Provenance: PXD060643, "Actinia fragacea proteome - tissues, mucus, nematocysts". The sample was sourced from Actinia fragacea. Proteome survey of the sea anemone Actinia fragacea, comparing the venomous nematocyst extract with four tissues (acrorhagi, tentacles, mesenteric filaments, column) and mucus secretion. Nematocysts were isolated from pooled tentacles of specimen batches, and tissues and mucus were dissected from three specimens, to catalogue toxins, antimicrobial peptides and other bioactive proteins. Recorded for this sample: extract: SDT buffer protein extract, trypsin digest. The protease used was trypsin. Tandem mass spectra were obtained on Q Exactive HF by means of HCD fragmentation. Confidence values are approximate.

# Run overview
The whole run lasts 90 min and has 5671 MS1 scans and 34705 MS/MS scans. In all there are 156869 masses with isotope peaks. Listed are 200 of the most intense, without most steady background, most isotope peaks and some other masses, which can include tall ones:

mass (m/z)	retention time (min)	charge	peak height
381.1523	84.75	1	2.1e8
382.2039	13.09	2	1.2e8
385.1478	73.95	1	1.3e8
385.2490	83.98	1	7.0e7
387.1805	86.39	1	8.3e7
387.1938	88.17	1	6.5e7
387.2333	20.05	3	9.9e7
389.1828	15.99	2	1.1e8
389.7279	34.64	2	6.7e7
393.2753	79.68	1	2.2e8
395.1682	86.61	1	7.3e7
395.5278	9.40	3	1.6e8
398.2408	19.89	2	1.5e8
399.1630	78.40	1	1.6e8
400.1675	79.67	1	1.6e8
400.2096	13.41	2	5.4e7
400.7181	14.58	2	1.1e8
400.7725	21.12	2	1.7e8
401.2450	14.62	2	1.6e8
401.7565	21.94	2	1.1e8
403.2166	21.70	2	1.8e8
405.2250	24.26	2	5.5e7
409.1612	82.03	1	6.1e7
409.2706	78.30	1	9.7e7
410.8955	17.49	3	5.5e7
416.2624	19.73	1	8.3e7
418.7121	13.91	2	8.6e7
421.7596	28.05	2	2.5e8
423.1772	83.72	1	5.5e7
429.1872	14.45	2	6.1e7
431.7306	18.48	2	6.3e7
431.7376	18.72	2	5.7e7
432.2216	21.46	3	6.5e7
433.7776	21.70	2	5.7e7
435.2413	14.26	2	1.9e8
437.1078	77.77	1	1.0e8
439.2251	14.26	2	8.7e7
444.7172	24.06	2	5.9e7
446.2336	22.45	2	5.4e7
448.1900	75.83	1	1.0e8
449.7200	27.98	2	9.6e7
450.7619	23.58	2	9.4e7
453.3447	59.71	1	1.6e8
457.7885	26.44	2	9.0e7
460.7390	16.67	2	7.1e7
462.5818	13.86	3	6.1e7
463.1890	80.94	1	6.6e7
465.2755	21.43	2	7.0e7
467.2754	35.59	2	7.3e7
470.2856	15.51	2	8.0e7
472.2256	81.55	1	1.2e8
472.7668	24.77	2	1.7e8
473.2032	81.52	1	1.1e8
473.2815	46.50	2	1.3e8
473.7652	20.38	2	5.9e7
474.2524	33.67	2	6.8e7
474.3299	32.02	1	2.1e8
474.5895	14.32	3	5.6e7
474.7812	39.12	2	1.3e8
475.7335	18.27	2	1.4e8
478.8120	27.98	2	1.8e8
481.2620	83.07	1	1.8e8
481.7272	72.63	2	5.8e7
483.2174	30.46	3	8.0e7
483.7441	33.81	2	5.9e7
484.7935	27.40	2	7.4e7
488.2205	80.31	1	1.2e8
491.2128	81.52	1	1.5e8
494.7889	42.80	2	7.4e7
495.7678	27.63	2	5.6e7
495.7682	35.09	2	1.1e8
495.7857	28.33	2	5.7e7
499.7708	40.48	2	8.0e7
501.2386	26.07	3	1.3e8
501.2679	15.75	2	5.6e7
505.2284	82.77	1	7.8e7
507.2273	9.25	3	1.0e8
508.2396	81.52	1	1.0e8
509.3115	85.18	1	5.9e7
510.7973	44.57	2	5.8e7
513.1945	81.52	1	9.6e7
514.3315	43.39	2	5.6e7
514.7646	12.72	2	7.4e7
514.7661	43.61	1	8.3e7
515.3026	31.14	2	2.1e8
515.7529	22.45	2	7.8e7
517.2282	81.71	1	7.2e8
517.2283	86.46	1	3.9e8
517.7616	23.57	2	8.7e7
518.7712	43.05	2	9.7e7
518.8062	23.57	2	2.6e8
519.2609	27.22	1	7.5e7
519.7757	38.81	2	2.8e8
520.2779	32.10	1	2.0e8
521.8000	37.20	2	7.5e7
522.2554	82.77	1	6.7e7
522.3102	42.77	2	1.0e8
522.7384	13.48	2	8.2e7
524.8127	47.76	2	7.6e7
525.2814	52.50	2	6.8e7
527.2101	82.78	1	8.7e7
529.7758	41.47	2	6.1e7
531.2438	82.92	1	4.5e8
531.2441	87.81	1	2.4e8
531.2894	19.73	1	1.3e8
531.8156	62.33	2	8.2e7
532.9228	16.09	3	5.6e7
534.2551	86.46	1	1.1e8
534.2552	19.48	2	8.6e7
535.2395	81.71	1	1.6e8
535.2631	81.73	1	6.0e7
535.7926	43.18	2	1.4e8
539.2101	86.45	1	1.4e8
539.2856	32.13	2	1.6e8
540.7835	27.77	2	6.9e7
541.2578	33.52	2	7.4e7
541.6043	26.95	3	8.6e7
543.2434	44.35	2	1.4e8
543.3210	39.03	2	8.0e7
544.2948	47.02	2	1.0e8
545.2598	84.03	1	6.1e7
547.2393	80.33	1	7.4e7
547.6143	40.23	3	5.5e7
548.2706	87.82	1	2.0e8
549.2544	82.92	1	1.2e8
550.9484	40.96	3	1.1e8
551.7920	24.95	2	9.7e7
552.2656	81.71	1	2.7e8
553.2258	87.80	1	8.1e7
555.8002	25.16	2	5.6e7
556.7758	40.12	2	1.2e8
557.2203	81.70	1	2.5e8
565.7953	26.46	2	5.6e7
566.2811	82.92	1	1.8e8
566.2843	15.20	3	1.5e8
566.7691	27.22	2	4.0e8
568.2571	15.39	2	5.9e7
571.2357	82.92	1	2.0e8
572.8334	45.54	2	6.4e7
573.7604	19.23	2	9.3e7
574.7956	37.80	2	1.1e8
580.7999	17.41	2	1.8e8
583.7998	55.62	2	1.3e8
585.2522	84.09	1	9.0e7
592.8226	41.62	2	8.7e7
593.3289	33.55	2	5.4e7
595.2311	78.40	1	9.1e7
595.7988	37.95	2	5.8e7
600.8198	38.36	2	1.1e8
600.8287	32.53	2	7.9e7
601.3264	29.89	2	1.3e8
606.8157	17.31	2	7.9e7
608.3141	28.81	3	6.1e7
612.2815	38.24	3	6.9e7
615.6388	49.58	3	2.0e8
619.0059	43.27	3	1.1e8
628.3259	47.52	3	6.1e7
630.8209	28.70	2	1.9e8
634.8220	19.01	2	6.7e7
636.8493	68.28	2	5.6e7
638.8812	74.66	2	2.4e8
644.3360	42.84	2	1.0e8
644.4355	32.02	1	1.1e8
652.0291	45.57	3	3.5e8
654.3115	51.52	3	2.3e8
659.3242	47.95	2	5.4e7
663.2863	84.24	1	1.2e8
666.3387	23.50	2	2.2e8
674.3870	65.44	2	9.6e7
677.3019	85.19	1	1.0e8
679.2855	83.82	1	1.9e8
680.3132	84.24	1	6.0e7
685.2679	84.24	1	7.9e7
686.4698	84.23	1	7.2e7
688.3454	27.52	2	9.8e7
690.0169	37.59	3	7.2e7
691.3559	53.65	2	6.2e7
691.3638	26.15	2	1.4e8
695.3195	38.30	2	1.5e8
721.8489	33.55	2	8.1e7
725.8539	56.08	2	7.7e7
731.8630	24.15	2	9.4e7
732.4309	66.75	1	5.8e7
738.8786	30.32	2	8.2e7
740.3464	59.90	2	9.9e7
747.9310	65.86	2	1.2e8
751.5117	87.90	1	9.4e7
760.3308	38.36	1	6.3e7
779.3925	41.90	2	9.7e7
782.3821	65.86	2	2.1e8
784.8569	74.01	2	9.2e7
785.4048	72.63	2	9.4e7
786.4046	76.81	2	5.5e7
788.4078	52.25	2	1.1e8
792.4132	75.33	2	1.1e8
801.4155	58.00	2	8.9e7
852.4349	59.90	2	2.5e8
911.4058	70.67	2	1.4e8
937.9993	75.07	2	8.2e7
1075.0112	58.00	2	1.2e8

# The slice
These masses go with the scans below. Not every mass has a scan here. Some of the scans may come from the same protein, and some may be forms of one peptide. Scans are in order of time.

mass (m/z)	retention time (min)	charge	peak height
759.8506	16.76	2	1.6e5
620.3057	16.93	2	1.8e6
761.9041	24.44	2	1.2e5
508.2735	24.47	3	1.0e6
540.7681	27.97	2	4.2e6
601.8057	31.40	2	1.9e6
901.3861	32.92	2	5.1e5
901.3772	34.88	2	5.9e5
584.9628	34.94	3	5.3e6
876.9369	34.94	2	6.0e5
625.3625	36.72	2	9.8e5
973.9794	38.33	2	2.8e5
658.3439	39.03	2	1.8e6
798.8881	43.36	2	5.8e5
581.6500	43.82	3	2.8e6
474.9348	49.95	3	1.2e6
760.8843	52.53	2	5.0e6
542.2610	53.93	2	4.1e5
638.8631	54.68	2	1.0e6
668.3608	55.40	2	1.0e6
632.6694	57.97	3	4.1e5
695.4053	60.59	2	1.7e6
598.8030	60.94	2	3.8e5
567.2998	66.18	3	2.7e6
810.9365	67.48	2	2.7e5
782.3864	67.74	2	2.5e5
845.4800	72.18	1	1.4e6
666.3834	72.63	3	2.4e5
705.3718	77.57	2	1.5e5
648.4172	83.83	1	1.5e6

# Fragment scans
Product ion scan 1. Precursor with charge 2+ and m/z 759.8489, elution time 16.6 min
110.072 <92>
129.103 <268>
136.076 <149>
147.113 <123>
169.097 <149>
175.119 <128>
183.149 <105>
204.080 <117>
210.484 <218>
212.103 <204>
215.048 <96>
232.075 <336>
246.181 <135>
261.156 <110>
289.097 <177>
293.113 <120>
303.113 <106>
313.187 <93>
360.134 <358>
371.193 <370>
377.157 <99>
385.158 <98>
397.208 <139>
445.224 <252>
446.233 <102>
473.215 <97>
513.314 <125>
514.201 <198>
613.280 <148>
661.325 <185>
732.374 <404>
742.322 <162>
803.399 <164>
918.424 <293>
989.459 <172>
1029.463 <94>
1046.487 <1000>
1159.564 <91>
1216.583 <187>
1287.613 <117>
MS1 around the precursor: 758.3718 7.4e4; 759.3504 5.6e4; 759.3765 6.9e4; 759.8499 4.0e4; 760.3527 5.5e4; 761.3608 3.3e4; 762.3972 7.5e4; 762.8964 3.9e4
Annotated peaks: 147.113 y1+ +K, 261.156 y3+ +GG, 446.233 y5+ +GQ, 661.325 y7+ +TN, 732.374 y8+ +A, 803.399 y9+ +A, 918.424 y10+ +D, 989.459 y11+ +A, 1046.487 y12+ +G, 1159.564 y13+ +I, 1216.583 y14+ +G, 1287.613 y15+ +A, 232.075 b2+ +AC[+57.0215], 303.113 b3+ +A, 360.134 b4+ +G, 473.215 b5+ +I, 129.103 y1-H2O+, 1029.463 y12-NH3+, 204.080 a2+, 445.224 a5+, 289.097 internal-C[+57.0215]AG
ID: AC[+57.0215]AGIGADAATNGQGGK (90%)

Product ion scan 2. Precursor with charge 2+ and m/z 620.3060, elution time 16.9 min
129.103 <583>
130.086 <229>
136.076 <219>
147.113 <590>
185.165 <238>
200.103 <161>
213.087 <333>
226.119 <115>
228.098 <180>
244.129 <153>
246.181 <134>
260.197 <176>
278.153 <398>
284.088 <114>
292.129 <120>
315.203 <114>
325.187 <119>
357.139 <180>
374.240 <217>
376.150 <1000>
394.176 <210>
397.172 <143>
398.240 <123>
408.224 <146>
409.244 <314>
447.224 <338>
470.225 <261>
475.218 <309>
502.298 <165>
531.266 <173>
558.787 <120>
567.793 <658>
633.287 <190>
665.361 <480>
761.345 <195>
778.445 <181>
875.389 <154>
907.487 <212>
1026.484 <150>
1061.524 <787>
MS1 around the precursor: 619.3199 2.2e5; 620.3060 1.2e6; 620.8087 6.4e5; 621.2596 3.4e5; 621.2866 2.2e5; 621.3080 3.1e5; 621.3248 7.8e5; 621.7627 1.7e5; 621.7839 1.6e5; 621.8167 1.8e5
Annotated peaks: no assignments
ID: none found

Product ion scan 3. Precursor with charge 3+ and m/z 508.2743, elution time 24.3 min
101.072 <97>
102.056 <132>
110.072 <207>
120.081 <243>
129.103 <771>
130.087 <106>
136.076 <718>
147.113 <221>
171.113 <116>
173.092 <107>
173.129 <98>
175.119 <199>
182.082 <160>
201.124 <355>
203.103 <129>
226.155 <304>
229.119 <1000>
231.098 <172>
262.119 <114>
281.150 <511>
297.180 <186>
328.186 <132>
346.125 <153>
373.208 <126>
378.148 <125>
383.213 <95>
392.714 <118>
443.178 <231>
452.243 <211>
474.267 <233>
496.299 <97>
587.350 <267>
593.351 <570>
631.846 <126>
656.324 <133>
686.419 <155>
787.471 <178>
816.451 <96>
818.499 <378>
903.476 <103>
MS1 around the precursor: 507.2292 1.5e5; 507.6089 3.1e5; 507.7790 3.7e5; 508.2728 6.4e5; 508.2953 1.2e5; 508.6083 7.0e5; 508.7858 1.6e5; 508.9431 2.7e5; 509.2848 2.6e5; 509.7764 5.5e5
Annotated peaks: 175.119 y1+ +R, 383.213 y3+ +AH, 496.299 y4+ +L, 593.351 y5+ +P, 297.180 y5++, 818.499 y7+ +PK, 631.846 y11++, 346.125 internal-TED, 443.178 internal-PTED, 102.056 Imm-E, 110.072 Imm-H, 136.076 Imm-Y
ID: YPTEDVPKPLAHR (99%)

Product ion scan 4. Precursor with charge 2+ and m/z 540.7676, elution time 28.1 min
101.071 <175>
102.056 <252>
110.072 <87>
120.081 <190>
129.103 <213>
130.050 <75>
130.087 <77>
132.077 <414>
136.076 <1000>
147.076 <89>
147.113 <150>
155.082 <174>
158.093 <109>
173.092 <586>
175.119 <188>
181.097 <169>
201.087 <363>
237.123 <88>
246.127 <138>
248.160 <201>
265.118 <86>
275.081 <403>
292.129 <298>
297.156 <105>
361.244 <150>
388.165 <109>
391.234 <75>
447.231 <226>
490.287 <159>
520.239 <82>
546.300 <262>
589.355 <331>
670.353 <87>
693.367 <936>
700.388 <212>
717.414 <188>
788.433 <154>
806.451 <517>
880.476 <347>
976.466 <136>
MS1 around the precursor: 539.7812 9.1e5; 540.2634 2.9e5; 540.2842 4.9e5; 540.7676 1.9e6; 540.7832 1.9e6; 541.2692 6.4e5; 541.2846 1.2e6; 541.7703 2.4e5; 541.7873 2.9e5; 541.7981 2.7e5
Annotated peaks: 175.119 y1+ +R, 447.231 y4+ +NAS, 546.300 y5+ +V, 693.367 y6+ +F, 806.451 y7+ +I, 275.081 b2+ +NC[+57.0215], 388.165 b3+ +I, 158.093 y1-NH3+, 788.433 y7-H2O+, 120.081 Imm-F
ID: NC[+57.0215]IFVNASR (99%)
Likely co-fragmented peptide: AEYQVEITK [z=2] - 147.113 y1+, 201.087 b2+, 248.160 y2+, 361.244 y3+, 490.287 y4+, 589.355 y5+, 717.414 y6+, 880.476 y7+

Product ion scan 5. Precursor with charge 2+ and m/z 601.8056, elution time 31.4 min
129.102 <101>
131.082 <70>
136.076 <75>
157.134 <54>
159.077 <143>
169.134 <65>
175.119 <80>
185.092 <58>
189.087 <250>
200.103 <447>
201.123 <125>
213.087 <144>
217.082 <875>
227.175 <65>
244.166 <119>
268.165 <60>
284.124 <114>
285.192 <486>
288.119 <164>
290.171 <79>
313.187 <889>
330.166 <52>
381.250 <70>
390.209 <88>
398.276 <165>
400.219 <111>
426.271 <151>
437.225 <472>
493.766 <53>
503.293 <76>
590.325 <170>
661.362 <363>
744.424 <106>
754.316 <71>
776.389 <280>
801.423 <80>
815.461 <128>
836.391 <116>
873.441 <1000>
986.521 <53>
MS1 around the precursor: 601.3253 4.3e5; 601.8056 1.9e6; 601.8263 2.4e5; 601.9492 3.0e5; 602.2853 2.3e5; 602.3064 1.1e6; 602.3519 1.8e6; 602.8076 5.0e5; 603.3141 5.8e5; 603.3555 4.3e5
Annotated peaks: 175.119 y1+ +R, 390.209 y3+ +TN, 503.293 y4+ +I, 590.325 y5+ +S, 661.362 y6+ +A, 776.389 y7+ +D, 873.441 y8+ +P, 437.225 y8++, 986.521 y9+ +L, 493.766 y9++, 217.082 b2+ +SE, 330.166 b3+ +L, 189.087 a2+, 131.082 internal-AS-CO, 159.077 internal-AS, 185.092 internal-PD-CO, 201.123 internal-SI, 213.087 internal-PD, 284.124 internal-PDA
ID: SELPDASITNR (99%)

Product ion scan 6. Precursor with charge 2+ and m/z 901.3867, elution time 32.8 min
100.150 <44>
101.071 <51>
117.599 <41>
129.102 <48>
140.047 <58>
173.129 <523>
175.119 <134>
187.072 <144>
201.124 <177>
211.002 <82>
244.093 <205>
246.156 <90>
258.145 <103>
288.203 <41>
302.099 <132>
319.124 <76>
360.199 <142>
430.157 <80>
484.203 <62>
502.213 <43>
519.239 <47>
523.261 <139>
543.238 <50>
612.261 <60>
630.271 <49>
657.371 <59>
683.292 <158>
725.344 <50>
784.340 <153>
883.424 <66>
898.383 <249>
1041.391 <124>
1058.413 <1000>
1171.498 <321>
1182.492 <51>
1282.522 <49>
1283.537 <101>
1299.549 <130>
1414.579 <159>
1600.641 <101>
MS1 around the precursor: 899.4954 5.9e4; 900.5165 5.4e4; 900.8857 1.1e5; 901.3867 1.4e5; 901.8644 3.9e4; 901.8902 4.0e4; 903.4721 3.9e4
Annotated peaks: 175.119 y1+ +R, 246.156 y2+ +A, 360.199 y3+ +N, 523.261 y4+ +Y, 683.292 y5+ +C[+57.0215], 784.340 y6+ +T, 201.124 b2+ +SI, 258.145 b3+ +G, 502.213 b5+ +ED, 630.271 b6+ +Q, 1041.391 y8-H2O+, 1282.522 y10-H2O+, 484.203 b5-H2O+, 612.261 b6-H2O+, 725.344 b7-H2O+, 173.129 a2+, 302.099 internal-GED, 430.157 internal-GEDQ, 101.071 Imm-Q
ID: SIGEDQIC[+57.0215]DTC[+57.0215]YNAR (90%)

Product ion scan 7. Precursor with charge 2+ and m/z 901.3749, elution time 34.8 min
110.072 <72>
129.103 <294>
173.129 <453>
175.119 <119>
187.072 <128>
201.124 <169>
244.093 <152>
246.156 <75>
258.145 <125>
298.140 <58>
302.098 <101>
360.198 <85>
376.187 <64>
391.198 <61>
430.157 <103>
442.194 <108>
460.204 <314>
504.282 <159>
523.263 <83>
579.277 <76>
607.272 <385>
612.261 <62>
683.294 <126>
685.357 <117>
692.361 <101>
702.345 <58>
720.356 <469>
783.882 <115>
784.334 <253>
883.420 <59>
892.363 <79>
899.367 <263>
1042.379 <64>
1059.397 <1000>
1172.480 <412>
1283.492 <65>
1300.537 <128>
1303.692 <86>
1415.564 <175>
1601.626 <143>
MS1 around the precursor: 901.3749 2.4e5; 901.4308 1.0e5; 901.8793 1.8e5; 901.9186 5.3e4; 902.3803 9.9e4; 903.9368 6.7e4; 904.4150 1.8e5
Same precursor as scan 6, but 2 min later. The peaks in common include scan 6's b2+, b3+, y1+, y2+, y3+, y4+, y5+ and y6+.
Annotated peaks: 175.119 y1+ +R, 246.156 y2+ +A, 360.198 y3+ +N, 523.263 y4+ +Y, 683.294 y5+ +C[+57.0215], 784.334 y6+ +T, 899.367 y7+ +D, 1059.397 y8+ +C[+57.0215], 1172.480 y9+ +I, 1300.537 y10+ +Q, 1415.564 y11+ +D, 1601.626 y13+ +GE, 201.124 b2+ +SI, 258.145 b3+ +G, 1042.379 y8-NH3+, 612.261 b6-H2O+, 173.129 a2+, 892.363 prec-H2O++, 187.072 internal-GE, 244.093 internal-DQ, 302.098 internal-GED, 430.157 internal-GEDQ
ID: SIGEDQIC[+57.0215]DTC[+57.0215]YNAR (99%)

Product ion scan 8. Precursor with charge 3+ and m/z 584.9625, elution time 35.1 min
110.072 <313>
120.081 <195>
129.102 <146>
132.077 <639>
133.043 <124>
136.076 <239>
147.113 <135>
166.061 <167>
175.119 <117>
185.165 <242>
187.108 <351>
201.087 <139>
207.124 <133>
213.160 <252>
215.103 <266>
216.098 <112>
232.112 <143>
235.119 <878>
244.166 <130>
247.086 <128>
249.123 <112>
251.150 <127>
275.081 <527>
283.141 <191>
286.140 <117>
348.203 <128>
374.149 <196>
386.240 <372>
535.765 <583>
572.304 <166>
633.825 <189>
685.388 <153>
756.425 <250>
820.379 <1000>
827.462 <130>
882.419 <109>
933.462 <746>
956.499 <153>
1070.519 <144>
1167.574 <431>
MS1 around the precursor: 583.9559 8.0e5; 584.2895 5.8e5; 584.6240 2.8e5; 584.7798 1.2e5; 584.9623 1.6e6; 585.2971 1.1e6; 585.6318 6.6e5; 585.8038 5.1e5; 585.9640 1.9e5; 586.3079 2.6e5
Annotated peaks: 175.119 y1+ +R, 820.379 y8+, 933.462 y9+ +I, 1070.519 y10+ +H, 535.765 y10++, 1167.574 y11+ +P, 633.825 y12++ +V, 275.081 b2+ +NC[+57.0215], 374.149 b3+ +V, 247.086 a2+, 185.165 internal-VI-CO, 201.087 internal-AE, 207.124 internal-PH-CO, 213.160 internal-VI, 216.098 internal-GSA, 235.119 internal-PH, 251.150 internal-HI, 348.203 internal-PHI, 110.072 Imm-H, 133.043 Imm-C(cam)
ID: NC[+57.0215]VIVPHIGSAEEATR (99%)

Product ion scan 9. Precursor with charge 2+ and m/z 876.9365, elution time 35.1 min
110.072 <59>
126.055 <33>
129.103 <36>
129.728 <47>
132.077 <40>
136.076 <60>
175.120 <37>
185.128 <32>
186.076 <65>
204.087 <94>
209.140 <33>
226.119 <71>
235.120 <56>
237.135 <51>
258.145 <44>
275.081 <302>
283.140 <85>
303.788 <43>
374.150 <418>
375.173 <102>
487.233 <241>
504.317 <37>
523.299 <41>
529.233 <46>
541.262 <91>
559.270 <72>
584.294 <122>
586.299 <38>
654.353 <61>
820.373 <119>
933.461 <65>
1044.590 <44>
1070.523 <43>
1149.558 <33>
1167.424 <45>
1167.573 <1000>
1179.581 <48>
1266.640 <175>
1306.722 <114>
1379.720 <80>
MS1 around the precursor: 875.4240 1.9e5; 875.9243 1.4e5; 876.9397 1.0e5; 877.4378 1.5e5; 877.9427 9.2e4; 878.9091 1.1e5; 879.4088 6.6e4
Same neutral mass as scan 8, at another charge and at about the same time. Shared peaks include that scan's b2+, b3+, y1+, y8+, y9+, y10+ and y11+.
Annotated peaks: 175.120 y1+ +R, 820.373 y8+, 933.461 y9+ +I, 1070.523 y10+ +H, 1167.573 y11+ +P, 584.294 y11++, 1266.640 y12+ +V, 1379.720 y13+ +I, 275.081 b2+ +NC[+57.0215], 374.150 b3+ +V, 487.233 b4+ +I, 586.299 b5+ +V, 1149.558 y11-H2O+, 235.120 internal-PH, 258.145 internal-IGS, 110.072 Imm-H
ID: NC[+57.0215]VIVPHIGSAEEATR (99%)

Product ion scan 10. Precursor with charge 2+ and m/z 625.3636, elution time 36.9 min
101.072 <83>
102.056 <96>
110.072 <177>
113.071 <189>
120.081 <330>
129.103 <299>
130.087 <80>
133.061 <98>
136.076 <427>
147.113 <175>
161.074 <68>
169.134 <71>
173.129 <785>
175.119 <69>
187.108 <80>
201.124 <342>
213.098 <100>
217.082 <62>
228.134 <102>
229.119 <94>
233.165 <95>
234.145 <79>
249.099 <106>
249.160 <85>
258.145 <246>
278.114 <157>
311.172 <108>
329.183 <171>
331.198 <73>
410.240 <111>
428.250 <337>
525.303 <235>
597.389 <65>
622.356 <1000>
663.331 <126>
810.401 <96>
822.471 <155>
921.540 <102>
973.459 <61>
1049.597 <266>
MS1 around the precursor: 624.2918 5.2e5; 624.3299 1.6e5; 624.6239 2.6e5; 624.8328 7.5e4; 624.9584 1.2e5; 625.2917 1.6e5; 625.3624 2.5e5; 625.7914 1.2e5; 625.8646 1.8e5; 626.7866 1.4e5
Annotated peaks: 147.113 y1+ +K, 234.145 y2+ +S, 331.198 y3+ +P, 525.303 y5+ +PP, 622.356 y6+ +P, 921.540 y9+ +VSL, 1049.597 y11+ +GA, 201.124 b2+ +TV, 258.145 b3+ +G, 329.183 b4+ +A, 428.250 b5+ +V, 822.471 b9+, 129.103 y1-H2O+, 130.087 y1-NH3+, 311.172 b4-H2O+, 410.240 b5-H2O+, 173.129 a2+, 187.108 internal-VS, 228.134 internal-VGA
ID: TVGAVSLPPPPSK (99%)

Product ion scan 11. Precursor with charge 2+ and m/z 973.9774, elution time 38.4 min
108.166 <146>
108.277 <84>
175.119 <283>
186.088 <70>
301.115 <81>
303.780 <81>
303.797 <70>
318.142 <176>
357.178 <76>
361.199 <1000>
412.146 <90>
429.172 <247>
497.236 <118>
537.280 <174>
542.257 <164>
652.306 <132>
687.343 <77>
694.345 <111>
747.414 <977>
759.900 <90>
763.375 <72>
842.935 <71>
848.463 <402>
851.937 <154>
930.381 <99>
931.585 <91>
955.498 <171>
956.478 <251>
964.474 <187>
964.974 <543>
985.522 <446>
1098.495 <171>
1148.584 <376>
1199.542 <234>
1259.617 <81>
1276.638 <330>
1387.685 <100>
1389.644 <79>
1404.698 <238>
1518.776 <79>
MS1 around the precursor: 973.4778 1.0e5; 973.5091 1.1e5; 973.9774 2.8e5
Annotated peaks: 175.119 y1+ +R, 537.280 y4+ +TNF, 747.414 y6+ +PI, 848.463 y7+ +T, 985.522 y8+ +H, 1148.584 y9+ +Y, 1276.638 y10+ +Q, 1404.698 y11+ +Q, 851.937 y14++ +GQI, 301.115 b4+, 429.172 b5+ +Q, 542.257 b6+ +I, 1098.495 b10+, 1199.542 b11+ +T, 1259.617 y10-NH3+, 1387.685 y11-NH3+, 694.345 y11-NH3++, 842.935 y14-H2O++, 412.146 b5-NH3+, 652.306 b7-H2O+, 964.474 prec-H2O++, 964.974 prec-NH3++, 186.088 internal-GQ
ID: AGDGQIQQYHTPITNFR as its M+1 isotope (99%)

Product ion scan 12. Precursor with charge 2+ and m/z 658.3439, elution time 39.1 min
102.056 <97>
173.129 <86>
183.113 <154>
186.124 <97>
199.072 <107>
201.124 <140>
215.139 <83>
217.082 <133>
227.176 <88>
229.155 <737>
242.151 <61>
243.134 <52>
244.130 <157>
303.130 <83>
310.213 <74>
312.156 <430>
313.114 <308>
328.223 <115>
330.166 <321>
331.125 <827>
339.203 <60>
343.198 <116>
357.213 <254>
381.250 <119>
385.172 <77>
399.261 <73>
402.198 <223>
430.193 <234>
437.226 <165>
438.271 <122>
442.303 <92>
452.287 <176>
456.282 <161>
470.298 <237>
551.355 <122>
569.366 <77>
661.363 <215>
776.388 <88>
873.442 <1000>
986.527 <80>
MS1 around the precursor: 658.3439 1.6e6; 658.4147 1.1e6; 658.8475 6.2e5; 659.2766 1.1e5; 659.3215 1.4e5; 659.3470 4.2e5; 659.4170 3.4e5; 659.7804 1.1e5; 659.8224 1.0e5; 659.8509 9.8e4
Relative to scan 5, this peptide measures about 113.08 Da heavier. Shared peaks include that scan's y6+, y7+, y8+, y8++ and y9+. Shifted by that mass: scan 5's b2+ to 330.166 (b3+ here).
Annotated peaks: 661.363 y6+, 776.388 y7+ +D, 873.442 y8+ +P, 437.226 y8++, 986.527 y9+ +L, 201.124 b2+ +LS, 330.166 b3+ +E, 183.113 b2-H2O+, 312.156 b3-H2O+, 173.129 a2+, 102.056 Imm-E
ID: LSELPDASITNR (90%)

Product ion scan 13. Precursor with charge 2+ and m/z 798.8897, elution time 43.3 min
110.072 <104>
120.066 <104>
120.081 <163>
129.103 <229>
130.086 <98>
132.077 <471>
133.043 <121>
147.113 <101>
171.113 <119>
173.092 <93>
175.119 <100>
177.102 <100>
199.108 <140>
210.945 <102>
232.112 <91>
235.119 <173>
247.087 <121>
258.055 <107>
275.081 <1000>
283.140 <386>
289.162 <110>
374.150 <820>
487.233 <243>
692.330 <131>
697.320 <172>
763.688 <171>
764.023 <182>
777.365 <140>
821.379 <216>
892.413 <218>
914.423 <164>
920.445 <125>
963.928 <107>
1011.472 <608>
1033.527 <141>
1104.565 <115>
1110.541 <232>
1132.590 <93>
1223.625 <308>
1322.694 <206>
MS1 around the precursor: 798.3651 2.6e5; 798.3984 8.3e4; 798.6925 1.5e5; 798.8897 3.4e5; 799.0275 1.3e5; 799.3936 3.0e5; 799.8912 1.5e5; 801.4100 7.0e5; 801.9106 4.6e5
Compared with scan 9, the neutral mass is about 156.09 Da lighter. Shared peaks include scan 9's b2+, b3+ and b4+. Shifted by that mass: scan 9's y9+ to 777.365 (y8+ here), y10+ to 914.423 (y9+ here), y11+ to 1011.472 (y10+ here), y12+ to 1110.541 (y11+ here), y13+ to 1223.625 (y12+ here).
Annotated peaks: 120.066 y1+ +T, 777.365 y8+, 914.423 y9+ +H, 1011.472 y10+ +P, 1110.541 y11+ +V, 1223.625 y12+ +I, 1322.694 y13+ +V, 275.081 b2+ +NC[+57.0215], 374.150 b3+ +V, 487.233 b4+ +I, 173.092 y2-H2O+, 258.055 b2-NH3+, 247.087 a2+, 171.113 internal-IG, 235.119 internal-PH, 110.072 Imm-H, 133.043 Imm-C(cam)
ID: NC[+57.0215]VIVPHIGSAEEAT (99%)

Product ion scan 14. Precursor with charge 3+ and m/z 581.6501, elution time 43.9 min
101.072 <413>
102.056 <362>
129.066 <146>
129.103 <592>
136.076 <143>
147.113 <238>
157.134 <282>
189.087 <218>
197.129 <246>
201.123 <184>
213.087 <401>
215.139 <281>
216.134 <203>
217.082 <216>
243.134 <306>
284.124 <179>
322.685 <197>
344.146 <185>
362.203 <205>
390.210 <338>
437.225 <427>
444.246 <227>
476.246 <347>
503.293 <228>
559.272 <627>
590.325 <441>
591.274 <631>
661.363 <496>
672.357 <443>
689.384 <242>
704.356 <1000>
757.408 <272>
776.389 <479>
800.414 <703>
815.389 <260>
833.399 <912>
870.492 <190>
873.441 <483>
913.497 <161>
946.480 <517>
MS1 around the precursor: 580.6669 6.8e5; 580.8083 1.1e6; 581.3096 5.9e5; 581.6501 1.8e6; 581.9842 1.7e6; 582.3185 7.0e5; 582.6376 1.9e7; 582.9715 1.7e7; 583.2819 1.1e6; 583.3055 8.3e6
Relative to scan 12, the neutral mass is about 427.26 Da heavier. The peaks in common include that scan's y6+, y7+, y8+ and y8++. Moved by the same mass: that scan's b3+ to 757.408 (b7+ here).
Annotated peaks: 390.210 y3+ +TNR, 503.293 y4+ +I, 590.325 y5+ +S, 661.363 y6+ +A, 776.389 y7+ +D, 873.441 y8+ +P, 437.225 y8++, 757.408 b7+, 870.492 b8+ +L, 157.134 a2+, 284.124 internal-PDA, 444.246 internal-N[+0.9840]KLS, 102.056 Imm-E
ID: AIN[+0.9840]KLSELPDASITNR (80%)

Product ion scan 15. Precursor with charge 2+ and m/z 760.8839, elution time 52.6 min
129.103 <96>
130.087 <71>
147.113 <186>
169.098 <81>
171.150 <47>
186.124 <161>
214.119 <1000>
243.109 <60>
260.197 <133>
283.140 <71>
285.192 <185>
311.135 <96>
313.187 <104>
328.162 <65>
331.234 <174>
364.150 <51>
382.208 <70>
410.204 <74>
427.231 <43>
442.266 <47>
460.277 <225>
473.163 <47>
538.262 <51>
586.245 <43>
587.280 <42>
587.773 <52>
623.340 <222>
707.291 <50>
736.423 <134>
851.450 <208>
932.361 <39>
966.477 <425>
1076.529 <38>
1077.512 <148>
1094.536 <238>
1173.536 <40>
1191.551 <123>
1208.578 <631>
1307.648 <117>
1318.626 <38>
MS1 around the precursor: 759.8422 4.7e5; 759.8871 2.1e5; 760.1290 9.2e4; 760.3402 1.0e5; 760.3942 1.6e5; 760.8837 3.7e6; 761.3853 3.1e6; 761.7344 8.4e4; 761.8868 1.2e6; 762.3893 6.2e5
Annotated peaks: 147.113 y1+ +K, 260.197 y2+ +L, 331.234 y3+ +A, 460.277 y4+ +E, 623.340 y5+ +Y, 736.423 y6+ +L, 851.450 y7+ +D, 966.477 y8+ +D, 1094.536 y9+ +Q, 1208.578 y10+ +N, 1307.648 y11+ +V, 214.119 b3+ +GGV, 313.187 b4+ +V, 427.231 b5+ +N, 129.103 y1-H2O+, 130.087 y1-NH3+, 442.266 y4-H2O+, 1076.529 y9-H2O+, 1077.512 y9-NH3+, 1191.551 y10-NH3+, 410.204 b5-NH3+, 538.262 b6-NH3+, 186.124 a3+, 285.192 a4+, 243.109 internal-NQ, 364.150 internal-YEA, 473.163 internal-NQDD
ID: GGVVNQDDLYEALK (99%)

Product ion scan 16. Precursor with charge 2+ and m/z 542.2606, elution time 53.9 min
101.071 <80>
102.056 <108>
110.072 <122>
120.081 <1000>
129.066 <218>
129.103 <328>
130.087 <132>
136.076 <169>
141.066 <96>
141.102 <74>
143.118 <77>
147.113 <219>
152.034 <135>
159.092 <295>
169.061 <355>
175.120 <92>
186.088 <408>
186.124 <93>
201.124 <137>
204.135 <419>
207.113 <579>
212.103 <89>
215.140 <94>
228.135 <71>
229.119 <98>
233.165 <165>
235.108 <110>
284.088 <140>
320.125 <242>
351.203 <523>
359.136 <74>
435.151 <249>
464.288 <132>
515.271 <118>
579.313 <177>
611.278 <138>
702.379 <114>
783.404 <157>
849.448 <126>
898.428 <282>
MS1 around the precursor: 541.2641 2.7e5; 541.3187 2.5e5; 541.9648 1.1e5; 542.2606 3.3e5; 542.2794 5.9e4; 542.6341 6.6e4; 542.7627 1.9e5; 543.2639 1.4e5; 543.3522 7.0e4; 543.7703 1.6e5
Annotated peaks: 147.113 y1+ +K, 204.135 y2+ +G, 351.203 y3+ +F, 464.288 y4+ +I, 579.313 y5+ +D, 783.404 y7+ +GF, 898.428 y8+ +D, 186.088 b2+ +GQ, 129.103 y1-H2O+, 130.087 y1-NH3+, 186.124 y2-H2O+, 169.061 b2-NH3+, 284.088 b3-NH3+, 201.124 internal-DI-CO, 229.119 internal-DI, 320.125 internal-DGF, 435.151 internal-DGFD, 101.071 Imm-Q, 120.081 Imm-F
ID: GQDGFDIFGK (99%)

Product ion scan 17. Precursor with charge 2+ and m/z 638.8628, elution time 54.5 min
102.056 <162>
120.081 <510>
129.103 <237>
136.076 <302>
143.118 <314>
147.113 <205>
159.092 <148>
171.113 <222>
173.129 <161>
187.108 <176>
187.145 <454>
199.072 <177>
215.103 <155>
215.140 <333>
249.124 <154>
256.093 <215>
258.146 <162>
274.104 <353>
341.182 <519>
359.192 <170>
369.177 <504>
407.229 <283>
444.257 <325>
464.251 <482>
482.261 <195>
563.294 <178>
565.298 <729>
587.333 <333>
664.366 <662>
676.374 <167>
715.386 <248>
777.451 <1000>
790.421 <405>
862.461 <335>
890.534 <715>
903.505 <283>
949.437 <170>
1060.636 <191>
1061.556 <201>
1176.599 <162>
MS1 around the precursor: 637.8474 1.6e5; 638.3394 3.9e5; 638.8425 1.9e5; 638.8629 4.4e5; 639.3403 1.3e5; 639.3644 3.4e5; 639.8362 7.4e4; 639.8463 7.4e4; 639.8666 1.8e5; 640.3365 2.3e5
Annotated peaks: 147.113 y1+ +K, 407.229 y3+ +PY, 464.251 y4+ +G, 565.298 y5+ +T, 664.366 y6+ +V, 777.451 y7+ +L, 890.534 y8+ +L, 1060.636 y10+ +GL, 274.104 b3+ +ESG, 129.103 y1-H2O+, 199.072 b2-H2O+, 256.093 b3-H2O+, 369.177 b4-H2O+, 482.261 b5-H2O+, 102.056 a1+, 143.118 internal-GL-CO, 171.113 internal-GL, 258.146 internal-SGL, 136.076 Imm-Y
ID: ESGLLLVTGPYK (99%)

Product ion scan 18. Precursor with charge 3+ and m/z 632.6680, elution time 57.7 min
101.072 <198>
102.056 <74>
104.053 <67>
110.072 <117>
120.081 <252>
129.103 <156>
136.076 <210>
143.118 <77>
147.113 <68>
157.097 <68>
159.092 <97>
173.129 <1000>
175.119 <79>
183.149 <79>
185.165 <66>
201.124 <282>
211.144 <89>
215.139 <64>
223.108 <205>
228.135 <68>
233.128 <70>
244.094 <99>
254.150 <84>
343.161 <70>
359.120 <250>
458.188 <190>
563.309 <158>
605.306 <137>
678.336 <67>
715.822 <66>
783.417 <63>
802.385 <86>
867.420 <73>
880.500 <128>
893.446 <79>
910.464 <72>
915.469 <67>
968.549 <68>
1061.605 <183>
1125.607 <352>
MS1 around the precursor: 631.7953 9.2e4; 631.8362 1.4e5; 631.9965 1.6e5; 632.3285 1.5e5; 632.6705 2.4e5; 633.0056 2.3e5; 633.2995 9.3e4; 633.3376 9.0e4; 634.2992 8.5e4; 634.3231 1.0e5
Annotated peaks: 147.113 y1+ +K, 802.385 y7+, 915.469 y8+ +I, 1125.607 y10+ +PL, 563.309 y10++, 201.124 b2+ +TV, 129.103 y1-H2O+, 1061.605 y10-CH4SO+, 173.129 a2+, 343.161 internal-DQV, 359.120 internal-DDQ, 458.188 internal-VDDQ, 101.072 Imm-Q, 104.053 Imm-M, 110.072 Imm-H
ID: TVDDQVLPLISNVAHM[+15.9949]K (90%)

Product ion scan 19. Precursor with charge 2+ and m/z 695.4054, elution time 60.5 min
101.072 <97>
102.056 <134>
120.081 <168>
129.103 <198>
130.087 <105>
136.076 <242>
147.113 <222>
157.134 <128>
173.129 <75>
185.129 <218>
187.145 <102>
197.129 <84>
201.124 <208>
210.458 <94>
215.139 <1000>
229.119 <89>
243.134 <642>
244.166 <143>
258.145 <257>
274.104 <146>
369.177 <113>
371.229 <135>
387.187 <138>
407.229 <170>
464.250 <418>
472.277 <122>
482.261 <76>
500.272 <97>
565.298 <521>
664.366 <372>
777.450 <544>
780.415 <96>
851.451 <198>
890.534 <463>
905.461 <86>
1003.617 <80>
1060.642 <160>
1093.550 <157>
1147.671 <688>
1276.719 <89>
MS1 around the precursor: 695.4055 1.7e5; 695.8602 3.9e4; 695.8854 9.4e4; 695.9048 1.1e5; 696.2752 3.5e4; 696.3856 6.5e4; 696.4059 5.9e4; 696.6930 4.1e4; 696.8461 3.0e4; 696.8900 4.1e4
Compared with scan 17, the neutral mass is about 113.09 Da heavier. Recurring here: that scan's y1+, y3+, y4+, y5+, y6+, y7+, y8+ and y10+. Moved by the same mass: scan 17's b3+ to 387.187 (b4+ here).
Annotated peaks: 147.113 y1+ +K, 407.229 y3+ +PY, 464.250 y4+ +G, 565.298 y5+ +T, 664.366 y6+ +V, 777.450 y7+ +L, 890.534 y8+ +L, 1003.617 y9+ +L, 1060.642 y10+ +G, 1147.671 y11+ +S, 1276.719 y12+ +E, 243.134 b2+ +LE, 387.187 b4+ +SG, 500.272 b5+ +L, 129.103 y1-H2O+, 130.087 y1-NH3+, 369.177 b4-H2O+, 482.261 b5-H2O+, 215.139 a2+, 472.277 a5+, 173.129 internal-VT-CO, 201.124 internal-VT, 258.145 internal-SGL, 274.104 internal-ESG, 371.229 internal-SGLL, 102.056 Imm-E, 136.076 Imm-Y
ID: LESGLLLVTGPYK (99%)

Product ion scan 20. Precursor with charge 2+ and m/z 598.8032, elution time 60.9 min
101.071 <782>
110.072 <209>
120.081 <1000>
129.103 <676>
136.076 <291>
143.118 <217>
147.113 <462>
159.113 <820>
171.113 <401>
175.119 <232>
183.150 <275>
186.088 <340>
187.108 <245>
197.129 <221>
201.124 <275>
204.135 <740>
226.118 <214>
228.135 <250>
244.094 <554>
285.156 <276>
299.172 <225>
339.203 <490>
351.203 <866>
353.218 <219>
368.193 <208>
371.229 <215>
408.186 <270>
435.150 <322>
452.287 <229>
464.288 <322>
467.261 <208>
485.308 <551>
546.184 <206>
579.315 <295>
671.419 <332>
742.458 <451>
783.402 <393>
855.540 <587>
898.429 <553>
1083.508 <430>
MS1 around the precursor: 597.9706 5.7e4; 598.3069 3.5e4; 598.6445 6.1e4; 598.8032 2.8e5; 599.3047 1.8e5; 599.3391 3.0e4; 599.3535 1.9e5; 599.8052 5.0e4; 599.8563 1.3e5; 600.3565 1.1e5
Relative to scan 16, the neutral mass is about 113.09 Da heavier. The peaks in common include that scan's y1+, y2+, y3+, y4+, y5+, y7+ and y8+. Moved by the same mass: scan 16's b2+ to 299.172 (b3+ here).
Annotated peaks: 147.113 y1+ +K, 204.135 y2+ +G, 351.203 y3+ +F, 464.288 y4+ +I, 579.315 y5+ +D, 783.402 y7+ +GF, 898.429 y8+ +D, 1083.508 y10+ +GQ, 171.113 b2+ +LG, 299.172 b3+ +Q, 129.103 y1-H2O+, 187.108 y2-NH3+, 143.118 a2+, 435.150 internal-DGFD, 101.071 Imm-Q, 120.081 Imm-F
ID: LGQDGFDIFGK (99%)

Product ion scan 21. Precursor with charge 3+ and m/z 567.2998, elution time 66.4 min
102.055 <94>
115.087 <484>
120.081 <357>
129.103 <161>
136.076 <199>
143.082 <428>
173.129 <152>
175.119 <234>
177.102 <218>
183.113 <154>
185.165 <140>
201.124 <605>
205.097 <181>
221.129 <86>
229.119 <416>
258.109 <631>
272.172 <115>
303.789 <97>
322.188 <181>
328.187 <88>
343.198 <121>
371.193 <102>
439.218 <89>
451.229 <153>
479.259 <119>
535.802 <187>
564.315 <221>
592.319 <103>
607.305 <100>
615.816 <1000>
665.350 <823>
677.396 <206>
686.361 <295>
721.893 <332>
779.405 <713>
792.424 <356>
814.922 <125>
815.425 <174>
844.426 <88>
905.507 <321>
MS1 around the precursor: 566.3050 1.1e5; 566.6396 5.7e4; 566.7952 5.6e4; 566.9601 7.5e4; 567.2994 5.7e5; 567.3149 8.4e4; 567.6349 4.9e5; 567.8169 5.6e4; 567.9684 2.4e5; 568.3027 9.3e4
Annotated peaks: 175.119 y1+ +R, 272.172 y2+ +P, 844.426 y7+, 479.259 y8++ +L, 535.802 y9++ +L, 615.816 y10++ +C[+57.0215], 665.350 y11++ +V, 721.893 y12++ +L, 779.405 y13++ +D, 814.922 y14++ +A, 143.082 b2+ +AA, 258.109 b3+ +D, 371.193 b4+ +L, 607.305 y10-NH3++, 115.087 a2+, 343.198 a4+, 201.124 internal-DL-CO, 229.119 internal-DL, 328.187 internal-DLV, 102.055 Imm-E, 815.425 y14++ iso1
ID: AADLVC[+57.0215]LLEEASRPR (99%)

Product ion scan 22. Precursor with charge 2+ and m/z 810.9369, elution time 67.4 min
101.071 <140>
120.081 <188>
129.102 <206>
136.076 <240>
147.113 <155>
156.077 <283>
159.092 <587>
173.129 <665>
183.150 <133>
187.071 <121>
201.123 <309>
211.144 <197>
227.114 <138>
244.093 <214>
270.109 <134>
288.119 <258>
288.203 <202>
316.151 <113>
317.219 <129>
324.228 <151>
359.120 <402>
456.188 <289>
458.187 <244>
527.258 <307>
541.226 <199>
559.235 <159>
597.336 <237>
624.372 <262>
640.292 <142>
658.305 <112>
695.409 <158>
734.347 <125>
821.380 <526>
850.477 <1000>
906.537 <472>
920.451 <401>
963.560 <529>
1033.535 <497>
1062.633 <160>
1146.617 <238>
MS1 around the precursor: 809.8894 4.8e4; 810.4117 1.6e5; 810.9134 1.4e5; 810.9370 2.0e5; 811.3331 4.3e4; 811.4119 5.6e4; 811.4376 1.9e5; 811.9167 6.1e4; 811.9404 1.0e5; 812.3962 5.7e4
Relative to scan 18, this peptide measures about 275.12 Da lighter. The peaks in common include scan 18's b2+. Moved by the same mass: that scan's y7+ to 527.258 (y5+ here), y10+ to 850.477 (y8+ here).
Annotated peaks: 156.077 y1+ +H, 227.114 y2+ +A, 527.258 y5+ +SNV, 850.477 y8+ +PLI, 963.560 y9+ +L, 1062.633 y10+ +V, 201.123 b2+ +TV, 316.151 b3+ +D, 559.235 b5+ +DQ, 658.305 b6+ +V, 541.226 b5-H2O+, 640.292 b6-H2O+, 173.129 a2+, 324.228 internal-LPL, 359.120 internal-DDQ, 458.187 internal-VDDQ, 624.372 internal-PLISNV, 101.071 Imm-Q
ID: TVDDQVLPLISNVAH (99%)

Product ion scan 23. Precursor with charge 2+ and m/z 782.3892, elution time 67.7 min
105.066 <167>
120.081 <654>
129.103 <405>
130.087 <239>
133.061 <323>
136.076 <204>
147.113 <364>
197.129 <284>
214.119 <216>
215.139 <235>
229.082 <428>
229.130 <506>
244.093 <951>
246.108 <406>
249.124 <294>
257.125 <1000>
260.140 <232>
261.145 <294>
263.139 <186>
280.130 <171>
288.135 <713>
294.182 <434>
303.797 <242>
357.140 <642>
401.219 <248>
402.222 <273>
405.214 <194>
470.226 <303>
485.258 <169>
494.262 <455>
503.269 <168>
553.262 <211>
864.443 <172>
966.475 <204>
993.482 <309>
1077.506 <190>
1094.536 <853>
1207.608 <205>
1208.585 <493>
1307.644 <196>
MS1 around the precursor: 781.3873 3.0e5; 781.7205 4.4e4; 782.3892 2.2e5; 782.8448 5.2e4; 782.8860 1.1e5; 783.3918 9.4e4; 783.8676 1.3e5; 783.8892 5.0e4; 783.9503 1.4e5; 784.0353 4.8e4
Annotated peaks: 147.113 y1+ +K, 966.475 y8+, 1094.536 y9+ +Q, 1208.585 y10+ +N, 1307.644 y11+ +V, 257.125 b3+ +[+43.0058]-GGV, 129.103 y1-H2O+, 130.087 y1-NH3+, 1077.506 y9-NH3+, 229.130 a3+, 136.076 Imm-Y
ID: [+43.0058]-GGVVNQDDLYEALK (30%)

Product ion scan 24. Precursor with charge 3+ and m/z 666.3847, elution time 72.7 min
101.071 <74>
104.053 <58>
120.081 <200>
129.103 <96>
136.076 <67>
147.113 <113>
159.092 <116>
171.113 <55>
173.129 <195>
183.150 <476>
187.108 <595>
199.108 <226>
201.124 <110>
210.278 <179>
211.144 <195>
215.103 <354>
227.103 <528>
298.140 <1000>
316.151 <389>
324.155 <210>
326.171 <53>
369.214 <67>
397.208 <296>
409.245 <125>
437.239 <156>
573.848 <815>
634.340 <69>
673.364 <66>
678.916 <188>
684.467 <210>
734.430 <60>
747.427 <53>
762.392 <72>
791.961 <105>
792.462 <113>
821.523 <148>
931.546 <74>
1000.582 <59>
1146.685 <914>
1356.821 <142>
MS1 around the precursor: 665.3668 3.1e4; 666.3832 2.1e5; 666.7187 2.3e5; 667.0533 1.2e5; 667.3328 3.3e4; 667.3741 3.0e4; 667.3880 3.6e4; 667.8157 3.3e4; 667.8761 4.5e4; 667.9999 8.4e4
Annotated peaks: 147.113 y1+ +K, 684.467 y6+, 821.523 y7+ +H, 1146.685 y10+ +PLD, 573.848 y10++, 1356.821 y12+ +PI, 678.916 y12++, 791.961 y14++ +PE, 215.103 b2+ +DV, 316.151 b3+ +T, 129.103 y1-H2O+, 734.430 y13-H2O++, 298.140 b3-H2O+, 397.208 b4-H2O+, 187.108 a2+, 173.129 internal-VT-CO, 183.150 internal-PI-CO, 199.108 internal-PE-CO, 201.124 internal-VT, 211.144 internal-PI, 227.103 internal-PE, 324.155 internal-PEP, 326.171 internal-VPE, 437.239 internal-PEPI, 673.364 internal-PIPLDH, 792.462 y14++ iso1
ID: DVTVPEPIPLDHPLLTLK (90%)

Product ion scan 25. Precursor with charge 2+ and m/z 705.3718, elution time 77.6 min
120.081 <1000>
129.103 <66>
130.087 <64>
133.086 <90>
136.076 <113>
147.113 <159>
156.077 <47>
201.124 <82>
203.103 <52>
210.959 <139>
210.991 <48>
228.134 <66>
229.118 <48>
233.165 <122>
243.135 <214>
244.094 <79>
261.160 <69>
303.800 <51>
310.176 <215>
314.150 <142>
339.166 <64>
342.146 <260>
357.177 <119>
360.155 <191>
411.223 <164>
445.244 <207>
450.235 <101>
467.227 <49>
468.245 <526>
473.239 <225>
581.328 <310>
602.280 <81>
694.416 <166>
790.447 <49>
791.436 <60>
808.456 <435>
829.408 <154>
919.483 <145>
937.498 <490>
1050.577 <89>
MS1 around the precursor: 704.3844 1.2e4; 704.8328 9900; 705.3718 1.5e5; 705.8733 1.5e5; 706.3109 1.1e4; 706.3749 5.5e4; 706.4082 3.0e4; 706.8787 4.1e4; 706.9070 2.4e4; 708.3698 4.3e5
Annotated peaks: 147.113 y1+ +K, 310.176 y2+ +Y, 411.223 y3+ +T, 468.245 y4+ +G, 581.328 y5+ +L, 694.416 y6+ +L, 808.456 y7+ +N, 937.498 y8+ +E, 1050.577 y9+ +L, 360.155 b3+ +[-17.0265]-QTF, 473.239 b4+ +L, 602.280 b5+ +E, 829.408 b7+ +NL, 129.103 y1-H2O+, 130.087 y1-NH3+, 450.235 y4-H2O+, 790.447 y7-H2O+, 791.436 y7-NH3+, 919.483 y8-H2O+, 342.146 b3-H2O+, 445.244 a4+, 228.134 internal-NL, 233.165 internal-FL-CO, 243.135 internal-LE, 244.094 internal-EN, 261.160 internal-FL, 339.166 internal-LEN-H2O, 357.177 internal-LEN, 120.081 Imm-F, 136.076 Imm-Y
ID: [-17.0265]-QTFLENLLGTYK (99%)

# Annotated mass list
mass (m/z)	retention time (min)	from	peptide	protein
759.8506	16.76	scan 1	AC[+57.0215]AGIGADAATNGQGGK	Uncharacterized protein LOC116300761 (A0A6P8IFS6)
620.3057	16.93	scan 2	no label	-
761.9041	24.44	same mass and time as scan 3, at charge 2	YPTEDVPKPLAHR	Large ribosomal subunit protein eL6 (A0A6P8HF32)
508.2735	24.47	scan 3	YPTEDVPKPLAHR	Large ribosomal subunit protein eL6 (A0A6P8HF32)
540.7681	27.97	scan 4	NC[+57.0215]IFVNASR	Glyoxylate reductase/hydroxypyruvate reductase (A0A6P8H3Z9)
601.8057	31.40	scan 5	SELPDASITNR	Uncharacterized protein LOC116300761 (A0A6P8IFS6)
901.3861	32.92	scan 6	SIGEDQIC[+57.0215]DTC[+57.0215]YNAR	Uncharacterized protein LOC116300761 (A0A6P8IFS6)
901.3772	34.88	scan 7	SIGEDQIC[+57.0215]DTC[+57.0215]YNAR	Uncharacterized protein LOC116300761 (A0A6P8IFS6)
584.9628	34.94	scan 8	NC[+57.0215]VIVPHIGSAEEATR	Glyoxylate reductase/hydroxypyruvate reductase (A0A6P8H3Z9)
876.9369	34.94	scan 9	NC[+57.0215]VIVPHIGSAEEATR	Glyoxylate reductase/hydroxypyruvate reductase (A0A6P8H3Z9)
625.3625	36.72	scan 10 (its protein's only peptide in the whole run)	TVGAVSLPPPPSK	PTB domain-containing engulfment adapter protein 1-like (A0A6P8HV28) (rests on one peptide)
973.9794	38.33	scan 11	AGDGQIQQYHTPITNFR as its M+1 isotope	Uncharacterized protein LOC116300761 (A0A6P8IFS6)
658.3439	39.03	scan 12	LSELPDASITNR	Uncharacterized protein LOC116300761 (A0A6P8IFS6)
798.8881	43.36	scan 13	NC[+57.0215]VIVPHIGSAEEAT	Glyoxylate reductase/hydroxypyruvate reductase (A0A6P8H3Z9)
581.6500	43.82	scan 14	AIN[+0.9840]KLSELPDASITNR (uncertain)	Uncharacterized protein LOC116300761 (A0A6P8IFS6), if the peptide is right
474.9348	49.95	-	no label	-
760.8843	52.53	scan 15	GGVVNQDDLYEALK	Glyoxylate reductase/hydroxypyruvate reductase (A0A6P8H3Z9)
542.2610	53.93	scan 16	GQDGFDIFGK	Uncharacterized protein LOC116300761 (A0A6P8IFS6)
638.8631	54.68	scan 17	ESGLLLVTGPYK	Large ribosomal subunit protein eL6 (A0A6P8HF32)
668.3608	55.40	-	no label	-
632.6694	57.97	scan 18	TVDDQVLPLISNVAHM[+15.9949]K	Large ribosomal subunit protein eL6 (A0A6P8HF32)
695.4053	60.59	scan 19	LESGLLLVTGPYK	Large ribosomal subunit protein eL6 (A0A6P8HF32)
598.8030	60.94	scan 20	LGQDGFDIFGK	Uncharacterized protein LOC116300761 (A0A6P8IFS6)
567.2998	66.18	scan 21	AADLVC[+57.0215]LLEEASRPR	Uncharacterized protein LOC116300761 (A0A6P8IFS6)
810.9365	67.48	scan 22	TVDDQVLPLISNVAH	Large ribosomal subunit protein eL6 (A0A6P8HF32)
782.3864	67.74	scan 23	[+43.0058]-GGVVNQDDLYEALK (only a guess)	Glyoxylate reductase/hydroxypyruvate reductase (A0A6P8H3Z9), if the peptide is right
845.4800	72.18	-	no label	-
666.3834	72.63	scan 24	DVTVPEPIPLDHPLLTLK	Glyoxylate reductase/hydroxypyruvate reductase (A0A6P8H3Z9)
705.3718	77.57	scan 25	[-17.0265]-QTFLENLLGTYK	Uncharacterized protein LOC116300761 (A0A6P8IFS6)
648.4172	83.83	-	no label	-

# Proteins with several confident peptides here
- Scans 1, 5, 6, 7, 11, 12, 16, 20, 21 and 25: 9 peptides of Uncharacterized protein LOC116300761 (LOC116300761, A0A6P8IFS6, Actinia tenebrosa). These scans cover residues 265-281, 418-428, 646-660, 713-724, 727-738, 842-856 and 892-908 of its 1041 residues. Scan 14 may belong here too.
- Scans 3, 17, 18, 19 and 22: 5 peptides of Large ribosomal subunit protein eL6 (LOC116291922, A0A6P8HF32, Actinia tenebrosa). These scans cover residues 73-85, 121-133 and 203-219 of its 239 residues.
- Scans 4, 8, 9, 13, 15 and 24: 5 peptides of Glyoxylate reductase/hydroxypyruvate reductase (LOC116287637, A0A6P8H3Z9, Actinia tenebrosa). These scans cover residues 232-254 and 264-297 of its 323 residues. Scan 23 may belong here too.